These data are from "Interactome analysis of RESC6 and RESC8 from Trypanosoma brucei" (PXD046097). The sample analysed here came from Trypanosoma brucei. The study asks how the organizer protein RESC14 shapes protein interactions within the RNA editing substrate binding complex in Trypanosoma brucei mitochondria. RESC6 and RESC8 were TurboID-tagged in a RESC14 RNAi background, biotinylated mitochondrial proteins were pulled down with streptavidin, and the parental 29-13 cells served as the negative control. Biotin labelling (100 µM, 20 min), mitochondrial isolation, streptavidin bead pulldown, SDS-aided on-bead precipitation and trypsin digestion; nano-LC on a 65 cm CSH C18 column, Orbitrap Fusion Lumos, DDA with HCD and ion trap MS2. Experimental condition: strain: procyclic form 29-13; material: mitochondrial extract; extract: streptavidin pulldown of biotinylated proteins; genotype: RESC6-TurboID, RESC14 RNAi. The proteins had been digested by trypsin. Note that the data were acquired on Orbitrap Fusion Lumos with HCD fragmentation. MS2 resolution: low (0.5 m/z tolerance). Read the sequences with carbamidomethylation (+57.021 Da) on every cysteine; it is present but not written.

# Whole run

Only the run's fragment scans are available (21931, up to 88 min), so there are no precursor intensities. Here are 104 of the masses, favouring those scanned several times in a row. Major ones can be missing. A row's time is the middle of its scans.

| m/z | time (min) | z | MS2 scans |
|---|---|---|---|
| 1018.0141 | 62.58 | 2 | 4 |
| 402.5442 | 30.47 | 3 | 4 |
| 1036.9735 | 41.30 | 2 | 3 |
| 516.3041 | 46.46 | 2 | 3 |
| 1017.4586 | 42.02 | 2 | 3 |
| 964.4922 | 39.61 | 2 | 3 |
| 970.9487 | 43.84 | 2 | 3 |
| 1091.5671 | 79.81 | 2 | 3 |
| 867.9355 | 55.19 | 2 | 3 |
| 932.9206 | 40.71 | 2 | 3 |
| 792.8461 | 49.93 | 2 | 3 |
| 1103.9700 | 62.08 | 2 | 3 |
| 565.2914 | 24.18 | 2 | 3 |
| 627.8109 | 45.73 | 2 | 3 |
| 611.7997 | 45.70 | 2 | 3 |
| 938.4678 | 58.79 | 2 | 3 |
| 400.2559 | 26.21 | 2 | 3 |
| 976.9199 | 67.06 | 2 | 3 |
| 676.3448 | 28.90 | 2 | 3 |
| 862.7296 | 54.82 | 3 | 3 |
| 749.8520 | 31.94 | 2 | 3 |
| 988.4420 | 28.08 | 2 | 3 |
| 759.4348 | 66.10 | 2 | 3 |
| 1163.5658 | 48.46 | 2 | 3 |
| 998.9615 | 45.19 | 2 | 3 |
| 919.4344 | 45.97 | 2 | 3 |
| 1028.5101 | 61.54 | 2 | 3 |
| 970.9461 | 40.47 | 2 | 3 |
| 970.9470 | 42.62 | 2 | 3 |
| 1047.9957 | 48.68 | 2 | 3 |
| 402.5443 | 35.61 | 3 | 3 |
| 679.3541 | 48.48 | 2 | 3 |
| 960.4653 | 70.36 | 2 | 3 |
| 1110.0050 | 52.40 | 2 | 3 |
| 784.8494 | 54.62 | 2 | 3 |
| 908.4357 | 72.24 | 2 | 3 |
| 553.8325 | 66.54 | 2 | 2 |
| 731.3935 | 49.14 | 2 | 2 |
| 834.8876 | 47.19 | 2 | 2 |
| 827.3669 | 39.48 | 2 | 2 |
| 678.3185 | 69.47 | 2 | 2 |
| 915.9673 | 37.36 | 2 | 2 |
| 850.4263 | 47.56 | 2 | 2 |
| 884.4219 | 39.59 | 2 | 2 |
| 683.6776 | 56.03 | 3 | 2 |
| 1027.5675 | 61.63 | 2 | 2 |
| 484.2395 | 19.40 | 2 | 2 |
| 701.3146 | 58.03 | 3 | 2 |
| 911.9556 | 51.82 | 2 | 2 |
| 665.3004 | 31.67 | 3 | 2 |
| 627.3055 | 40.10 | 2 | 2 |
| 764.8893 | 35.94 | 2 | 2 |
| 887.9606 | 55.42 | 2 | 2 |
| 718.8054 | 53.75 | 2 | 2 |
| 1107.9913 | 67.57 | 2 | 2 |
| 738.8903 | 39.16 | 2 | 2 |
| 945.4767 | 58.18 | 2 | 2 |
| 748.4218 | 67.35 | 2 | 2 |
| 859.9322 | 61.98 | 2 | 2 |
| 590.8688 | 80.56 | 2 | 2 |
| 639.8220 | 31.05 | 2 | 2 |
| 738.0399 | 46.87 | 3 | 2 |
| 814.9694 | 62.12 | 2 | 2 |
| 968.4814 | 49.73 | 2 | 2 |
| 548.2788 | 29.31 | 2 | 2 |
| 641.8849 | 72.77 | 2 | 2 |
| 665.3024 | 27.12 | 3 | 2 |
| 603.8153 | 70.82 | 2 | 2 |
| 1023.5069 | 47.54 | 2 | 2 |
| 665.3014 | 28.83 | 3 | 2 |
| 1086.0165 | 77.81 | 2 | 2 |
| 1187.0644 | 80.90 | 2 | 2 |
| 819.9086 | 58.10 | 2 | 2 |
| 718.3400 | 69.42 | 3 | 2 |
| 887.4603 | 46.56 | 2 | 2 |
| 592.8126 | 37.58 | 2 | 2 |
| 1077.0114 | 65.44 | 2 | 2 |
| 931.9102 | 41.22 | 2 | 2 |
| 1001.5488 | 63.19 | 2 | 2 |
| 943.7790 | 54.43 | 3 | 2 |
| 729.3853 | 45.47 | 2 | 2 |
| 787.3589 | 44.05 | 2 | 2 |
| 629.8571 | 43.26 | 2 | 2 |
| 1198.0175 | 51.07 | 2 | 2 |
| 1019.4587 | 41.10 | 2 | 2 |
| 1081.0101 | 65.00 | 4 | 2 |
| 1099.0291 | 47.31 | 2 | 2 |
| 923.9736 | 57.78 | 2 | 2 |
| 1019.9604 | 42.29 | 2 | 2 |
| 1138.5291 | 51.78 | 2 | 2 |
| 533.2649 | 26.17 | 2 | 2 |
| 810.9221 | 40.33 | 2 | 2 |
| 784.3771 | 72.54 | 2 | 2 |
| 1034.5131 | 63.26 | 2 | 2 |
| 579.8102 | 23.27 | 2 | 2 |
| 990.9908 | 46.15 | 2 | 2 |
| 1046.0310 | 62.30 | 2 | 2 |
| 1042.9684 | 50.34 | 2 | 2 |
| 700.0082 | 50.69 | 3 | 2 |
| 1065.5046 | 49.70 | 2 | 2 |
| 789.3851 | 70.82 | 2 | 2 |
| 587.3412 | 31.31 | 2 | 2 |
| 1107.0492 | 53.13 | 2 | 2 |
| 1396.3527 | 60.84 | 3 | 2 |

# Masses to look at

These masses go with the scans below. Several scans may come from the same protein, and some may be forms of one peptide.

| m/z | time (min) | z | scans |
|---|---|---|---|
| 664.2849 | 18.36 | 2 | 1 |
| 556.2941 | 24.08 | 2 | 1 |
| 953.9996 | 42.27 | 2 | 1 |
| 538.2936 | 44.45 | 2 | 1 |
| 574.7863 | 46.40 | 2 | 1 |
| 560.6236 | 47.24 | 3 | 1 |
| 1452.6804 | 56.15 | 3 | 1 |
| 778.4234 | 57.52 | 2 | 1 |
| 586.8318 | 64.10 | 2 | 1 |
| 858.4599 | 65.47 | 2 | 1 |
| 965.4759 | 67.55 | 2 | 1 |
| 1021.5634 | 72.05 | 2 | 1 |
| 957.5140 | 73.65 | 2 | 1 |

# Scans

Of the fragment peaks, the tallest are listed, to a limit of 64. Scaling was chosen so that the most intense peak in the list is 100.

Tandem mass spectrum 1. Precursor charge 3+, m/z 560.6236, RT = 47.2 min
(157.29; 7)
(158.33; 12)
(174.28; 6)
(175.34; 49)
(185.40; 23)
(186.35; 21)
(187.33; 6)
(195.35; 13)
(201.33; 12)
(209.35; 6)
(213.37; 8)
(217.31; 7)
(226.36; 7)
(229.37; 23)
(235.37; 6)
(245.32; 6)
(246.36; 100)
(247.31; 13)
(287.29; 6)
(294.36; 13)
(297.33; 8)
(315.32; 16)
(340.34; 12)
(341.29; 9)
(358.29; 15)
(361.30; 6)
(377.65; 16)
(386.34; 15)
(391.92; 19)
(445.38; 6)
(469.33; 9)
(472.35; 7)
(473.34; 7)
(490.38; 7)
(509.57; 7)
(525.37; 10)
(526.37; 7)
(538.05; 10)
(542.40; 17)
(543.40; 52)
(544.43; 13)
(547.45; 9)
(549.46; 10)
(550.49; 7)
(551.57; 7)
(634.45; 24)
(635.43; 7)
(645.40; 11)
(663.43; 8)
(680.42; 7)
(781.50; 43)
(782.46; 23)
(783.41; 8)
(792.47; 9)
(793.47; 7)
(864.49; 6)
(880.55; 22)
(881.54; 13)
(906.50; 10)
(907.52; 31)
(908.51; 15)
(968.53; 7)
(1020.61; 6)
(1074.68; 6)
Top candidate: QNYTVGHVFSGLTTR, probability 0.99
Source protein: Uncharacterized protein (Tb08.28A12.190, Q57WL3)
Fragment matches:
| m/z | ion |
|---|---|
| 175.34 | y1 |
| 490.38 | y4 |
| 547.45 | y5 |
| 634.45 | y6 |
| 781.50 | y7 |
| 880.55 | y8 |
| 509.57 | y9++ |
| 1074.68 | y10 |
| 538.05 | y10++ |
| 663.43 | b6 |
| 472.35 | y4-H2O |
| 645.40 | b6-H2O |

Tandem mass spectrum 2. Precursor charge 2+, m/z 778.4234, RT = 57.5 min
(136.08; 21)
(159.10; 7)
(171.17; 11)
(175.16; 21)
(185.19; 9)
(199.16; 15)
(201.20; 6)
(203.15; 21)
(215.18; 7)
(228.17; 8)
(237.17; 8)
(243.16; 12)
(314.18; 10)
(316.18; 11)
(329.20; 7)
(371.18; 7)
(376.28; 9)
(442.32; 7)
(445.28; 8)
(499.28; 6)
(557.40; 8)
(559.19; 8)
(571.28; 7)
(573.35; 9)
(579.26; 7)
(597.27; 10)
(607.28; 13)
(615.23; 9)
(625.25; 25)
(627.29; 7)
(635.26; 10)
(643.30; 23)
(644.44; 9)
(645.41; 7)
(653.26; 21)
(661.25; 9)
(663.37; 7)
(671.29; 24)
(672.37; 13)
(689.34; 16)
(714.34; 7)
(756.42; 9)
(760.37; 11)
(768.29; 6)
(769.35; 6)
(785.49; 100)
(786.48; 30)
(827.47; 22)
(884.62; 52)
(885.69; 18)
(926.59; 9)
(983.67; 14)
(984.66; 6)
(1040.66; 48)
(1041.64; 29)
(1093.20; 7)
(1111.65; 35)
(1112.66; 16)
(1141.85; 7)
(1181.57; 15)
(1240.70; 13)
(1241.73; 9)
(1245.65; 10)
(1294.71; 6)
Top candidate: AMLEAGVVPMPVVSR, probability 0.99
Source protein: Uncharacterized protein (Tb08.28A12.190, Q57WL3)
Fragment matches:
| m/z | ion |
|---|---|
| 557.40 | y5 |
| 785.49 | y7 |
| 884.62 | y8 |
| 983.67 | y9 |
| 1040.66 | y10 |
| 1111.65 | y11 |
| 1240.70 | y12 |
| 203.15 | b2 |
| 316.18 | b3 |
| 445.28 | b4 |
| 573.35 | b6 |
| 1294.71 | b13 |
| 442.32 | y4-H2O |
| 185.19 | b2-H2O |
| 499.28 | b5-NH3 |
| 175.16 | y1 or a2 |
| 786.48 | y7 iso1 |
| 885.69 | y8 iso1 |
| 984.66 | y9 iso1 |
| 1041.64 | y10 iso1 |
| 1112.66 | y11 iso1 |
| 1241.73 | y12 iso1 |

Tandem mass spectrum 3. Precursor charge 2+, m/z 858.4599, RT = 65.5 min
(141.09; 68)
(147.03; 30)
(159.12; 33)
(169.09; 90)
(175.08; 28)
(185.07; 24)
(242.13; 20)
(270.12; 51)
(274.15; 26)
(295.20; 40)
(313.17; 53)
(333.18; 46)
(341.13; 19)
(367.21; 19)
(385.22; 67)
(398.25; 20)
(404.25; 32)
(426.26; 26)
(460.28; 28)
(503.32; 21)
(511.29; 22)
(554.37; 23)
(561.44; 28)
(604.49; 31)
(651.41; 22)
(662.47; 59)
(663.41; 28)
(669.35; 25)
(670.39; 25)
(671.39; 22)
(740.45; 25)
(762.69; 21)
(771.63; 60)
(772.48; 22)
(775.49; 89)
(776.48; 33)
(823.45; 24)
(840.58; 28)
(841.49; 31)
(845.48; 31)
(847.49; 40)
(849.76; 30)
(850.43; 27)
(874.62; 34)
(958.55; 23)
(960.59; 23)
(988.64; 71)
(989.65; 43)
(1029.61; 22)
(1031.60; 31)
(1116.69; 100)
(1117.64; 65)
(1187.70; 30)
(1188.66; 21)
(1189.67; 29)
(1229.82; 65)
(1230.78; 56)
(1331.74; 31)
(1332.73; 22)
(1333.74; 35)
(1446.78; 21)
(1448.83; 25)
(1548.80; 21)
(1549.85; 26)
Top candidate: SSPSQLQNVITTWVR, probability 0.99
Source protein: Mitochondrial 3' processome subunit 2 (MPSS2, A0A120KVR5)
Fragment matches:
| m/z | ion |
|---|---|
| 274.15 | y2 |
| 460.28 | y3 |
| 561.44 | y4 |
| 662.47 | y5 |
| 775.49 | y6 |
| 874.62 | y7 |
| 988.64 | y8 |
| 1116.69 | y9 |
| 1229.82 | y10 |
| 771.63 | y13++ |
| 762.69 | y13-H2O++ |
| 341.13 | b4-H2O |
| 147.03 | a2 |
| 175.08 | b2 or y1 |
| 849.76 | precursor-H2O++ |
| 159.12 | imm W |
| 663.41 | y5 iso1 |
| 776.48 | y6 iso1 |
| 989.65 | y8 iso1 |
| 1117.64 | y9 iso1 |
| 1230.78 | y10 iso1 |

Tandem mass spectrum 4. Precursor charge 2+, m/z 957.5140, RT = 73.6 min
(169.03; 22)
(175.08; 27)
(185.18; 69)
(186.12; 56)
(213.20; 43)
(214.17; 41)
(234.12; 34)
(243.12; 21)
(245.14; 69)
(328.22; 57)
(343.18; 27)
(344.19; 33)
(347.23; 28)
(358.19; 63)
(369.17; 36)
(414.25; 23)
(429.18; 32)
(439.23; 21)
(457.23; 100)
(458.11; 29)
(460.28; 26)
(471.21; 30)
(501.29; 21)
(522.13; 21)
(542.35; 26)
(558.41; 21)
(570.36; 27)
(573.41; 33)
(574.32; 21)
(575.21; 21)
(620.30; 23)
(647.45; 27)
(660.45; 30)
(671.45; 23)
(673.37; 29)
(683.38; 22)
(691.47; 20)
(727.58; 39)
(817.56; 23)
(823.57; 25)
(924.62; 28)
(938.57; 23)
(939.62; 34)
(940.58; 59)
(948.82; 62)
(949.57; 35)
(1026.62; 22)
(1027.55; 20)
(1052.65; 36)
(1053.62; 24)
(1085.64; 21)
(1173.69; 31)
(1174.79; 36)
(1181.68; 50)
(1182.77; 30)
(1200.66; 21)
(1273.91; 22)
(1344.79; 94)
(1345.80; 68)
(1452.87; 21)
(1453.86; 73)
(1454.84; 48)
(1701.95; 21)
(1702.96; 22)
Top candidate: LVDEIYEQTYSLLLSK, probability 0.99
Source protein: ATP-dependent zinc metallopeptidase, putative (Tb04.1D20.320, Q57Y25)
Fragment matches:
| m/z | ion |
|---|---|
| 234.12 | y2 |
| 347.23 | y3 |
| 460.28 | y4 |
| 573.41 | y5 |
| 660.45 | y6 |
| 823.57 | y7 |
| 924.62 | y8 |
| 1052.65 | y9 |
| 1181.68 | y10 |
| 1344.79 | y11 |
| 1701.95 | y14 |
| 213.20 | b2 |
| 328.22 | b3 |
| 457.23 | b4 |
| 570.36 | b5 |
| 439.23 | b4-H2O |
| 185.18 | a2 |
| 542.35 | a5 |
| 948.82 | precursor-H2O++ |
| 458.11 | b4 iso1 |
| 1053.62 | y9 iso1 |
| 1182.77 | y10 iso1 |
| 1345.80 | y11 iso1 |
| 1702.96 | y14 iso1 |

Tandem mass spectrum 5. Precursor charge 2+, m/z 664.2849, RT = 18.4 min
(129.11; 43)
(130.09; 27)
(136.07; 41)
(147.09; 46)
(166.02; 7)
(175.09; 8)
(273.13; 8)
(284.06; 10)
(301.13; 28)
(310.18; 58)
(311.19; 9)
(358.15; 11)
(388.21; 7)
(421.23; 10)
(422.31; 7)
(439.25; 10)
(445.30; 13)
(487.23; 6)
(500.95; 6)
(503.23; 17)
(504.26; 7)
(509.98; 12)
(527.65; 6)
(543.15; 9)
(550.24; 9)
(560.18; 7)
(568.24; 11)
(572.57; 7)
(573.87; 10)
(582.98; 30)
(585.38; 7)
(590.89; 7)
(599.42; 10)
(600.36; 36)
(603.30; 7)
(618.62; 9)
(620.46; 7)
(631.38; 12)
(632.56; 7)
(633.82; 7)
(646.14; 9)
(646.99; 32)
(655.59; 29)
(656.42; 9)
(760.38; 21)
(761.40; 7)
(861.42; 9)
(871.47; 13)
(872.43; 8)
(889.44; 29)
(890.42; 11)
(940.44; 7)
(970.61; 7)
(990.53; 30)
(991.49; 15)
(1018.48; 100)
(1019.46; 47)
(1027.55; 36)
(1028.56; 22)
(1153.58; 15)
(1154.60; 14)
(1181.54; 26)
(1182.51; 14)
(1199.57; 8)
Top candidate: ACRDQEEEYK, probability 0.99
Fragment matches:
| m/z | ion |
|---|---|
| 147.09 | y1 |
| 310.18 | y2 |
| 439.25 | y3 |
| 568.24 | y4 |
| 940.44 | y7 |
| 388.21 | b3 |
| 503.23 | b4 |
| 631.38 | b5 |
| 760.38 | b6 |
| 889.44 | b7 |
| 445.30 | b7++ |
| 1018.48 | b8 |
| 509.98 | b8++ |
| 1181.54 | b9 |
| 129.11 | y1-H2O |
| 421.23 | y3-H2O |
| 550.24 | y4-H2O |
| 871.47 | b7-H2O |
| 603.30 | a5 |
| 861.42 | a7 |
| 1153.58 | a9 |
| 655.59 | precursor-H2O++ |
| 136.07 | imm Y |
| 504.26 | b4 iso1 |
| 632.56 | b5 iso1 |
| 761.40 | b6 iso1 |
| 890.42 | b7 iso1 |
| 1019.46 | b8 iso1 |
| 1182.51 | b9 iso1 |

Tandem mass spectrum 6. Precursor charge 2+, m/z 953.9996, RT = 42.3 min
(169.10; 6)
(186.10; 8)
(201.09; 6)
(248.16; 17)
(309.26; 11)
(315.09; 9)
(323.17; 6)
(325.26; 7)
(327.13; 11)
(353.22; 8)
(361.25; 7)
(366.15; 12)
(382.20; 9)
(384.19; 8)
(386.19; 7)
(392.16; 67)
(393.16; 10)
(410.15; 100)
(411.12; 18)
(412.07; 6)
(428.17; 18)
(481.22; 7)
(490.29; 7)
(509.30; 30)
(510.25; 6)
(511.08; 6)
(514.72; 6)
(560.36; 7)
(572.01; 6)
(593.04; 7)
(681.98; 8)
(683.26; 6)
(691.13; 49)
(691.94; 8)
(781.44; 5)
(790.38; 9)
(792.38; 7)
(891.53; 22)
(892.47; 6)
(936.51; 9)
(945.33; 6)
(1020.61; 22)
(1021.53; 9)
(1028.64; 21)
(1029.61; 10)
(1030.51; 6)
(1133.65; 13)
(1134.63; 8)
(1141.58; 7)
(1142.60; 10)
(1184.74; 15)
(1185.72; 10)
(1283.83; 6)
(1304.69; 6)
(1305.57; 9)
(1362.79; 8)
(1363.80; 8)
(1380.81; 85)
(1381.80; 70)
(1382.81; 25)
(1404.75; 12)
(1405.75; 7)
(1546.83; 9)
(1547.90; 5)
Top candidate: AN(-17.03)GTTVPVGVHTSNVEITK, probability 0.60
Source protein: 60S ribosomal protein L26, putative (Tb08.11J15.540, Q57YL9), if the peptide is right
Fragment matches:
| m/z | ion |
|---|---|
| 248.16 | y2 |
| 361.25 | y3 |
| 490.29 | y4 |
| 790.38 | y7 |
| 891.53 | y8 |
| 1028.64 | y9 |
| 1184.74 | y11 |
| 593.04 | y11++ |
| 1283.83 | y12 |
| 1380.81 | y13 |
| 691.13 | y13++ |
| 169.10 | b2 |
| 327.13 | b4 |
| 428.17 | b5 |
| 1546.83 | b16 |
| 1362.79 | y13-H2O |
| 1363.80 | y13-NH3 |
| 681.98 | y13-H2O++ |
| 309.26 | b4-H2O |
| 410.15 | b5-H2O |
| 509.30 | b6-H2O |
| 892.47 | y8 iso1 |
| 1029.61 | y9 iso1 |
| 1185.72 | y11 iso1 |
| 1381.80 | y13 iso1 |
| 1547.90 | b16 iso1 |

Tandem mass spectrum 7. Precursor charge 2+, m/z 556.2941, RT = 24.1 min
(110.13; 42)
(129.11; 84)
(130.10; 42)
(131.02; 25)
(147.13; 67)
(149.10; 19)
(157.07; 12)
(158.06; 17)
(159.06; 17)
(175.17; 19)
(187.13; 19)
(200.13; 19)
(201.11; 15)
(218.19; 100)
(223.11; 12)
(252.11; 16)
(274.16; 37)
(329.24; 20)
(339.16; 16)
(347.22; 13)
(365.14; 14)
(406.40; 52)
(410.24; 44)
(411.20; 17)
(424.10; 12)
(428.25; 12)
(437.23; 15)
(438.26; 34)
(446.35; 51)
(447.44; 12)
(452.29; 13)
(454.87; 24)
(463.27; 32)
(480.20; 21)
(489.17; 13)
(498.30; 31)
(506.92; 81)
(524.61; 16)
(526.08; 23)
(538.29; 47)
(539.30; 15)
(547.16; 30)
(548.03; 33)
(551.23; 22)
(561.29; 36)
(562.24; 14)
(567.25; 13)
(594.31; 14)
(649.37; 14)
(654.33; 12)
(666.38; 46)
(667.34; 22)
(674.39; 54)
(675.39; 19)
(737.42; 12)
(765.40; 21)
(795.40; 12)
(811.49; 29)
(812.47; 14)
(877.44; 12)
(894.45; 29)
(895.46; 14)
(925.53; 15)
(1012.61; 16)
Top candidate: VSNHIDVEAK, probability 0.99
Source protein: ATP-dependent zinc metallopeptidase, putative (Tb04.1D20.320, Q57Y25)
Fragment matches:
| m/z | ion |
|---|---|
| 147.13 | y1 |
| 218.19 | y2 |
| 347.22 | y3 |
| 446.35 | y4 |
| 561.29 | y5 |
| 674.39 | y6 |
| 811.49 | y7 |
| 406.40 | y7++ |
| 925.53 | y8 |
| 463.27 | y8++ |
| 1012.61 | y9 |
| 506.92 | y9++ |
| 187.13 | b2 |
| 438.26 | b4 |
| 551.23 | b5 |
| 666.38 | b6 |
| 765.40 | b7 |
| 894.45 | b8 |
| 129.11 | y1-H2O |
| 200.13 | y2-H2O |
| 329.24 | y3-H2O |
| 428.25 | y4-H2O |
| 649.37 | b6-NH3 |
| 877.44 | b8-NH3 |
| 410.24 | a4 |
| 737.42 | a7 |
| 547.16 | precursor-H2O++ |
| 110.13 | imm H |
| 447.44 | y4 iso1 |
| 562.24 | y5 iso1 |
| 667.34 | b6 iso1 |
| 675.39 | y6 iso1 |
| 812.47 | y7 iso1 |
| 895.46 | b8 iso1 |

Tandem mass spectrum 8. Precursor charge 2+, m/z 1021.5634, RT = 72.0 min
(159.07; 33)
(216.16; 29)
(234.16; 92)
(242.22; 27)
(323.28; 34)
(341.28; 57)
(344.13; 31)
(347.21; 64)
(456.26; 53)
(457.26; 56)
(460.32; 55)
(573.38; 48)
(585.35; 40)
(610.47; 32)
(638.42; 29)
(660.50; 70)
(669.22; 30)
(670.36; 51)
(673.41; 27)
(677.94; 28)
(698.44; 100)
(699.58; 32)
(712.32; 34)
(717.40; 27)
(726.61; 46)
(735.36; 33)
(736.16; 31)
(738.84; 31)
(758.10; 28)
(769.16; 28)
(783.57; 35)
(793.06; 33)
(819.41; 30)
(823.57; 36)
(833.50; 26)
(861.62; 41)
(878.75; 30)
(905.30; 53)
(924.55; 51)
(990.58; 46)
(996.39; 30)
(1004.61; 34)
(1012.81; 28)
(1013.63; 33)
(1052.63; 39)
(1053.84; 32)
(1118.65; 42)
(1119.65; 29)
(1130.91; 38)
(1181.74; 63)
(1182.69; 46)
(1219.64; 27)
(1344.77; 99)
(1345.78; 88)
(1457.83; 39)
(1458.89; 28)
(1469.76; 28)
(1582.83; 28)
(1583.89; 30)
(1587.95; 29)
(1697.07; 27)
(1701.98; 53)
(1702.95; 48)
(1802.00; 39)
Against scan 4, this peptide measures about 128.10 Da heavier. Shared peaks include scan 4's y5, y6, y7, y8, y9, y10, y11 and y14. Shifted by that mass: that scan's b2 to 341.28 (b3 here), b3 to 456.26 (b4 here), b4 to 585.35 (b5 here), b5 to 698.44 (b6 here).
Top candidate: KLVDEIYEQTYSLLLSK, probability 0.99
Source protein: ATP-dependent zinc metallopeptidase, putative (Tb04.1D20.320, Q57Y25)
Fragment matches:
| m/z | ion |
|---|---|
| 234.16 | y2 |
| 347.21 | y3 |
| 460.32 | y4 |
| 573.38 | y5 |
| 660.50 | y6 |
| 823.57 | y7 |
| 924.55 | y8 |
| 1052.63 | y9 |
| 1181.74 | y10 |
| 1344.77 | y11 |
| 1457.83 | y12 |
| 1701.98 | y14 |
| 242.22 | b2 |
| 341.28 | b3 |
| 456.26 | b4 |
| 585.35 | b5 |
| 698.44 | b6 |
| 861.62 | b7 |
| 990.58 | b8 |
| 1118.65 | b9 |
| 1219.64 | b10 |
| 610.47 | b10++ |
| 1469.76 | b12 |
| 735.36 | b12++ |
| 1582.83 | b13 |
| 216.16 | y2-H2O |
| 323.28 | b3-H2O |
| 833.50 | a7 |
| 1012.81 | precursor-H2O++ |
| 699.58 | b6 iso1 |
| 1119.65 | b9 iso1 |
| 1182.69 | y10 iso1 |
| 1345.78 | y11 iso1 |
| 1458.89 | y12 iso1 |
| 1583.89 | b13 iso1 |
| 1702.95 | y14 iso1 |

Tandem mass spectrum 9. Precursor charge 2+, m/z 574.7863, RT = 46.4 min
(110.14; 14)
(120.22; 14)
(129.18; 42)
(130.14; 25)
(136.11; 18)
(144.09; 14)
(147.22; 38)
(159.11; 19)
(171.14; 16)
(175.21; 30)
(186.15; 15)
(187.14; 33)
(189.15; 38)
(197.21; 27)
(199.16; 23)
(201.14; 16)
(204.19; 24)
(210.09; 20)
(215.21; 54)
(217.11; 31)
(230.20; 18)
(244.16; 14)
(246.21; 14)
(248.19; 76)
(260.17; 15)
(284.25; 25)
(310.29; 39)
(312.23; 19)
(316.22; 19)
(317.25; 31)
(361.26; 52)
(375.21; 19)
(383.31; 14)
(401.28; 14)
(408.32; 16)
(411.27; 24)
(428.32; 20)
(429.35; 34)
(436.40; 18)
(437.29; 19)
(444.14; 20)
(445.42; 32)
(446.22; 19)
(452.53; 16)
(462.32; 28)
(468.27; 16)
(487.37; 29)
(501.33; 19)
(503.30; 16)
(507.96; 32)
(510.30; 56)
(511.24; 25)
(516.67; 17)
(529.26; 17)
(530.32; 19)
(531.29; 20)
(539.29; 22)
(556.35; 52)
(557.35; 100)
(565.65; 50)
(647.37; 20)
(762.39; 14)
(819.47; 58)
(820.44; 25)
Top candidate: DTLGDAMQLGK, probability 0.99
Source protein: Uncharacterized protein (Tb08.28A12.190, Q57WL3)
Fragment matches:
| m/z | ion |
|---|---|
| 147.22 | y1 |
| 204.19 | y2 |
| 317.25 | y3 |
| 445.42 | y4 |
| 647.37 | y6 |
| 762.39 | y7 |
| 819.47 | y8 |
| 217.11 | b2 |
| 129.18 | y1-H2O |
| 186.15 | y2-H2O |
| 428.32 | y4-NH3 |
| 199.16 | b2-H2O |
| 312.23 | b3-H2O |
| 189.15 | a2 |
| 565.65 | precursor-H2O++ |
| 820.44 | y8 iso1 |

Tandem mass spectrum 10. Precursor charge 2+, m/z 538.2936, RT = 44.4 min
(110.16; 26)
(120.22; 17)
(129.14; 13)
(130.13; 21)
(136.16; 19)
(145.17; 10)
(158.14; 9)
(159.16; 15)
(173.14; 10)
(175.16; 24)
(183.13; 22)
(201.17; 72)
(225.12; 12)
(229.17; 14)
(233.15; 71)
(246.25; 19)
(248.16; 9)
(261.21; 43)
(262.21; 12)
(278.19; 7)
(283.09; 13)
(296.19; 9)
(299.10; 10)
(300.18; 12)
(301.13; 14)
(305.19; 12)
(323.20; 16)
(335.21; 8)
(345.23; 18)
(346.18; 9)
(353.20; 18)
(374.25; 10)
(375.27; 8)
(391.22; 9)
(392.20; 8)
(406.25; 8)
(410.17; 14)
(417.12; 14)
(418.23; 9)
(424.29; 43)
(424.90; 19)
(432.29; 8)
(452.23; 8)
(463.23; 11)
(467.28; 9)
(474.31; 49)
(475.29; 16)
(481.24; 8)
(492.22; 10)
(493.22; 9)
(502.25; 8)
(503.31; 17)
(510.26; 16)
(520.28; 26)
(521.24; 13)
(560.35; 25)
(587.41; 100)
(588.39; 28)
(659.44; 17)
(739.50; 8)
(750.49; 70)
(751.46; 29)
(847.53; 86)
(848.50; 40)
Top candidate: EVPYIEVAR, probability 0.99
Source protein: Uncharacterized protein (Tb08.28A12.190, Q57WL3)
Fragment matches:
| m/z | ion |
|---|---|
| 175.16 | y1 |
| 246.25 | y2 |
| 345.23 | y3 |
| 474.31 | y4 |
| 587.41 | y5 |
| 750.49 | y6 |
| 847.53 | y7 |
| 424.29 | y7++ |
| 229.17 | b2 |
| 158.14 | y1-NH3 |
| 201.17 | a2 |
| 136.16 | imm Y |
| 475.29 | y4 iso1 |
| 588.39 | y5 iso1 |
| 751.46 | y6 iso1 |
| 848.50 | y7 iso1 |

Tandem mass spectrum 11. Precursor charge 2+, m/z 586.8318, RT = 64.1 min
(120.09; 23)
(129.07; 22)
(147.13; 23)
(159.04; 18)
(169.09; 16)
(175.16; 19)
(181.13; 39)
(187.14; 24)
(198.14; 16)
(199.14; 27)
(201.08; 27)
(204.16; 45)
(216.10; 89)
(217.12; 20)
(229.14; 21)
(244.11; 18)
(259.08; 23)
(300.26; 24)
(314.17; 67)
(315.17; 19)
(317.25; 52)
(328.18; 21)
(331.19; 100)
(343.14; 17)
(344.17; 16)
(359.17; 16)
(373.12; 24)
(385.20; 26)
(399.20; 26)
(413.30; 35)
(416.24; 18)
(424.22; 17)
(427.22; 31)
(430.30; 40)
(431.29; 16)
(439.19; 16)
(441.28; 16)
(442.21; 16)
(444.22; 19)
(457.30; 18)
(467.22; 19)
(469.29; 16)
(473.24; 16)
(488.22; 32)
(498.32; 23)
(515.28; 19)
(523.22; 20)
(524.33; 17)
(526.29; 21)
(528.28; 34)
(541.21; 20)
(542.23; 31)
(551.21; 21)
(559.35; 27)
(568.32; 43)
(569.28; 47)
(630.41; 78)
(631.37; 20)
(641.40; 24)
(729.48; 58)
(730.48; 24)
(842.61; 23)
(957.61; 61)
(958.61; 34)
Top candidate: SQDLVAELLGK, probability 0.99
Source protein: Mitochondrial 3' processome subunit 2 (MPSS2, A0A120KVR5)
Fragment matches:
| m/z | ion |
|---|---|
| 147.13 | y1 |
| 204.16 | y2 |
| 317.25 | y3 |
| 430.30 | y4 |
| 559.35 | y5 |
| 630.41 | y6 |
| 729.48 | y7 |
| 842.61 | y8 |
| 957.61 | y9 |
| 216.10 | b2 |
| 331.19 | b3 |
| 444.22 | b4 |
| 129.07 | y1-H2O |
| 187.14 | y2-NH3 |
| 300.26 | y3-NH3 |
| 198.14 | b2-H2O |
| 199.14 | b2-NH3 |
| 314.17 | b3-NH3 |
| 427.22 | b4-NH3 |
| 526.29 | b5-NH3 |
| 416.24 | a4 |
| 515.28 | a5 |
| 431.29 | y4 iso1 |
| 631.37 | y6 iso1 |
| 730.48 | y7 iso1 |
| 958.61 | y9 iso1 |

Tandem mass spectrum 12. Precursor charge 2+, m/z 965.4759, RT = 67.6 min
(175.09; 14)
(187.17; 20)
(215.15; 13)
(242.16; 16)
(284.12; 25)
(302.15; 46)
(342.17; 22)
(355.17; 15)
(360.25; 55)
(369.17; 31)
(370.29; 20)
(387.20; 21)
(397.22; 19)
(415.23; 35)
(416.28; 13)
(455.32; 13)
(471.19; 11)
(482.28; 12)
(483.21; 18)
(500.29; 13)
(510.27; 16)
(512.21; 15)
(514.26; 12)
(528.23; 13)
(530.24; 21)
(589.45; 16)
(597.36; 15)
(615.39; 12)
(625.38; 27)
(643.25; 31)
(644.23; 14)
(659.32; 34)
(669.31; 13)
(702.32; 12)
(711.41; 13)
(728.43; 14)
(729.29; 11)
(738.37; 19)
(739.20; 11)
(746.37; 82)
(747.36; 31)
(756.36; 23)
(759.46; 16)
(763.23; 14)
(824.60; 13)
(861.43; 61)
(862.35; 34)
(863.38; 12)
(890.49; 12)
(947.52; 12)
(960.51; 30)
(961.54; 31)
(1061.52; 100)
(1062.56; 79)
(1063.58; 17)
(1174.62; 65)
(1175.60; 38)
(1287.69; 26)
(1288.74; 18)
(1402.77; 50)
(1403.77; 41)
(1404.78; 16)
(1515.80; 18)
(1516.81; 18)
Top candidate: EGDIIDLLTVDSPSDGGAR, probability 0.99
Source protein: Mitochondrial 3' processome subunit 2 (MPSS2, A0A120KVR5)
Fragment matches:
| m/z | ion |
|---|---|
| 175.09 | y1 |
| 360.25 | y4 |
| 659.32 | y7 |
| 746.37 | y8 |
| 861.43 | y9 |
| 960.51 | y10 |
| 1061.52 | y11 |
| 1174.62 | y12 |
| 1287.69 | y13 |
| 1402.77 | y14 |
| 1515.80 | y15 |
| 187.17 | b2 |
| 302.15 | b3 |
| 415.23 | b4 |
| 528.23 | b5 |
| 643.25 | b6 |
| 756.36 | b7 |
| 342.17 | y4-H2O |
| 284.12 | b3-H2O |
| 397.22 | b4-H2O |
| 510.27 | b5-H2O |
| 625.38 | b6-H2O |
| 738.37 | b7-H2O |
| 387.20 | a4 |
| 500.29 | a5 |
| 615.39 | a6 |
| 728.43 | a7 or y8-H2O |
| 416.28 | b4 iso1 |
| 644.23 | b6 iso1 |
| 739.20 | b7-H2O iso1 |
| 747.36 | y8 iso1 |
| 862.35 | y9 iso1 |
| 1062.56 | y11 iso1 |
| 1175.60 | y12 iso1 |
| 1288.74 | y13 iso1 |
| 1403.77 | y14 iso1 |
| 1516.81 | y15 iso1 |

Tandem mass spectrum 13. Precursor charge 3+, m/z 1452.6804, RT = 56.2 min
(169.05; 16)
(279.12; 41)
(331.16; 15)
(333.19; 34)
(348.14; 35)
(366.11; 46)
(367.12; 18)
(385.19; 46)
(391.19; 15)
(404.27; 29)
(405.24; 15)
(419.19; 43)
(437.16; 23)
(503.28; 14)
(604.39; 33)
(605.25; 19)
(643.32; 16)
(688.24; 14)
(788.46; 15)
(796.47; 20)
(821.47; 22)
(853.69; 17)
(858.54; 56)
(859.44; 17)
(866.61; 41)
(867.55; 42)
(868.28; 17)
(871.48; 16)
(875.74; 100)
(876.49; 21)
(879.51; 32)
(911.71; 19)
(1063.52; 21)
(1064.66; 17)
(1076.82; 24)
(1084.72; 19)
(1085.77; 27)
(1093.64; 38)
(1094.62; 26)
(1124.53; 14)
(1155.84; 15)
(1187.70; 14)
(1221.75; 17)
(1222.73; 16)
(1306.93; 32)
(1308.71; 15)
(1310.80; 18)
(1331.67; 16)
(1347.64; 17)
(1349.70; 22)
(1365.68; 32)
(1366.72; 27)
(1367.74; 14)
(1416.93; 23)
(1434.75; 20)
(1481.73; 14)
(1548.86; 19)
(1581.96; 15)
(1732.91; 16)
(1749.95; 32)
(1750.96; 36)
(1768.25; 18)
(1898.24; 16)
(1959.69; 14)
Top candidate: no confident match

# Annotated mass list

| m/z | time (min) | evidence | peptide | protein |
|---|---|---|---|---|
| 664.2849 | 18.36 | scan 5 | ACRDQEEEYK | - |
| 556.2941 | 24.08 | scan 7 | VSNHIDVEAK | Tb04.1D20.320 |
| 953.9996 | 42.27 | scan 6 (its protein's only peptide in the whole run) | AN(-17.03)GTTVPVGVHTSNVEITK (uncertain) | Tb08.11J15.540, if the peptide is right (rests on one peptide) |
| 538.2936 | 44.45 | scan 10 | EVPYIEVAR | Tb08.28A12.190 |
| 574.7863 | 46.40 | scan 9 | DTLGDAMQLGK | Tb08.28A12.190 |
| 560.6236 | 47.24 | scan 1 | QNYTVGHVFSGLTTR | Tb08.28A12.190 |
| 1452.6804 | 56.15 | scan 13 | unassigned | - |
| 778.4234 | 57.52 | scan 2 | AMLEAGVVPMPVVSR | Tb08.28A12.190 |
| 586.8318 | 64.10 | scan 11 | SQDLVAELLGK | MPSS2 |
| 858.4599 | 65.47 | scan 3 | SSPSQLQNVITTWVR | MPSS2 |
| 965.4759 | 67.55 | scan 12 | EGDIIDLLTVDSPSDGGAR | MPSS2 |
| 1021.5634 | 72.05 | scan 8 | KLVDEIYEQTYSLLLSK | Tb04.1D20.320 |
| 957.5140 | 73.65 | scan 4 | LVDEIYEQTYSLLLSK | Tb04.1D20.320 |

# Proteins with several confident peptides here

- Scans 1, 2, 9 and 10: 4 peptides of Uncharacterized protein (Tb08.28A12.190, Q57WL3). These scans cover residues 208-216, 333-343, 386-400 and 627-641 of its 905 residues.
- Scans 3, 11 and 12: 3 peptides of Mitochondrial 3' processome subunit 2 (MPSS2, A0A120KVR5). These scans cover residues 299-317, 703-717 and 1030-1040 of its 1642 residues.
- Scans 4, 7 and 8: 3 peptides of ATP-dependent zinc metallopeptidase, putative (Tb04.1D20.320, Q57Y25). These scans cover residues 811-837 of its 877 residues.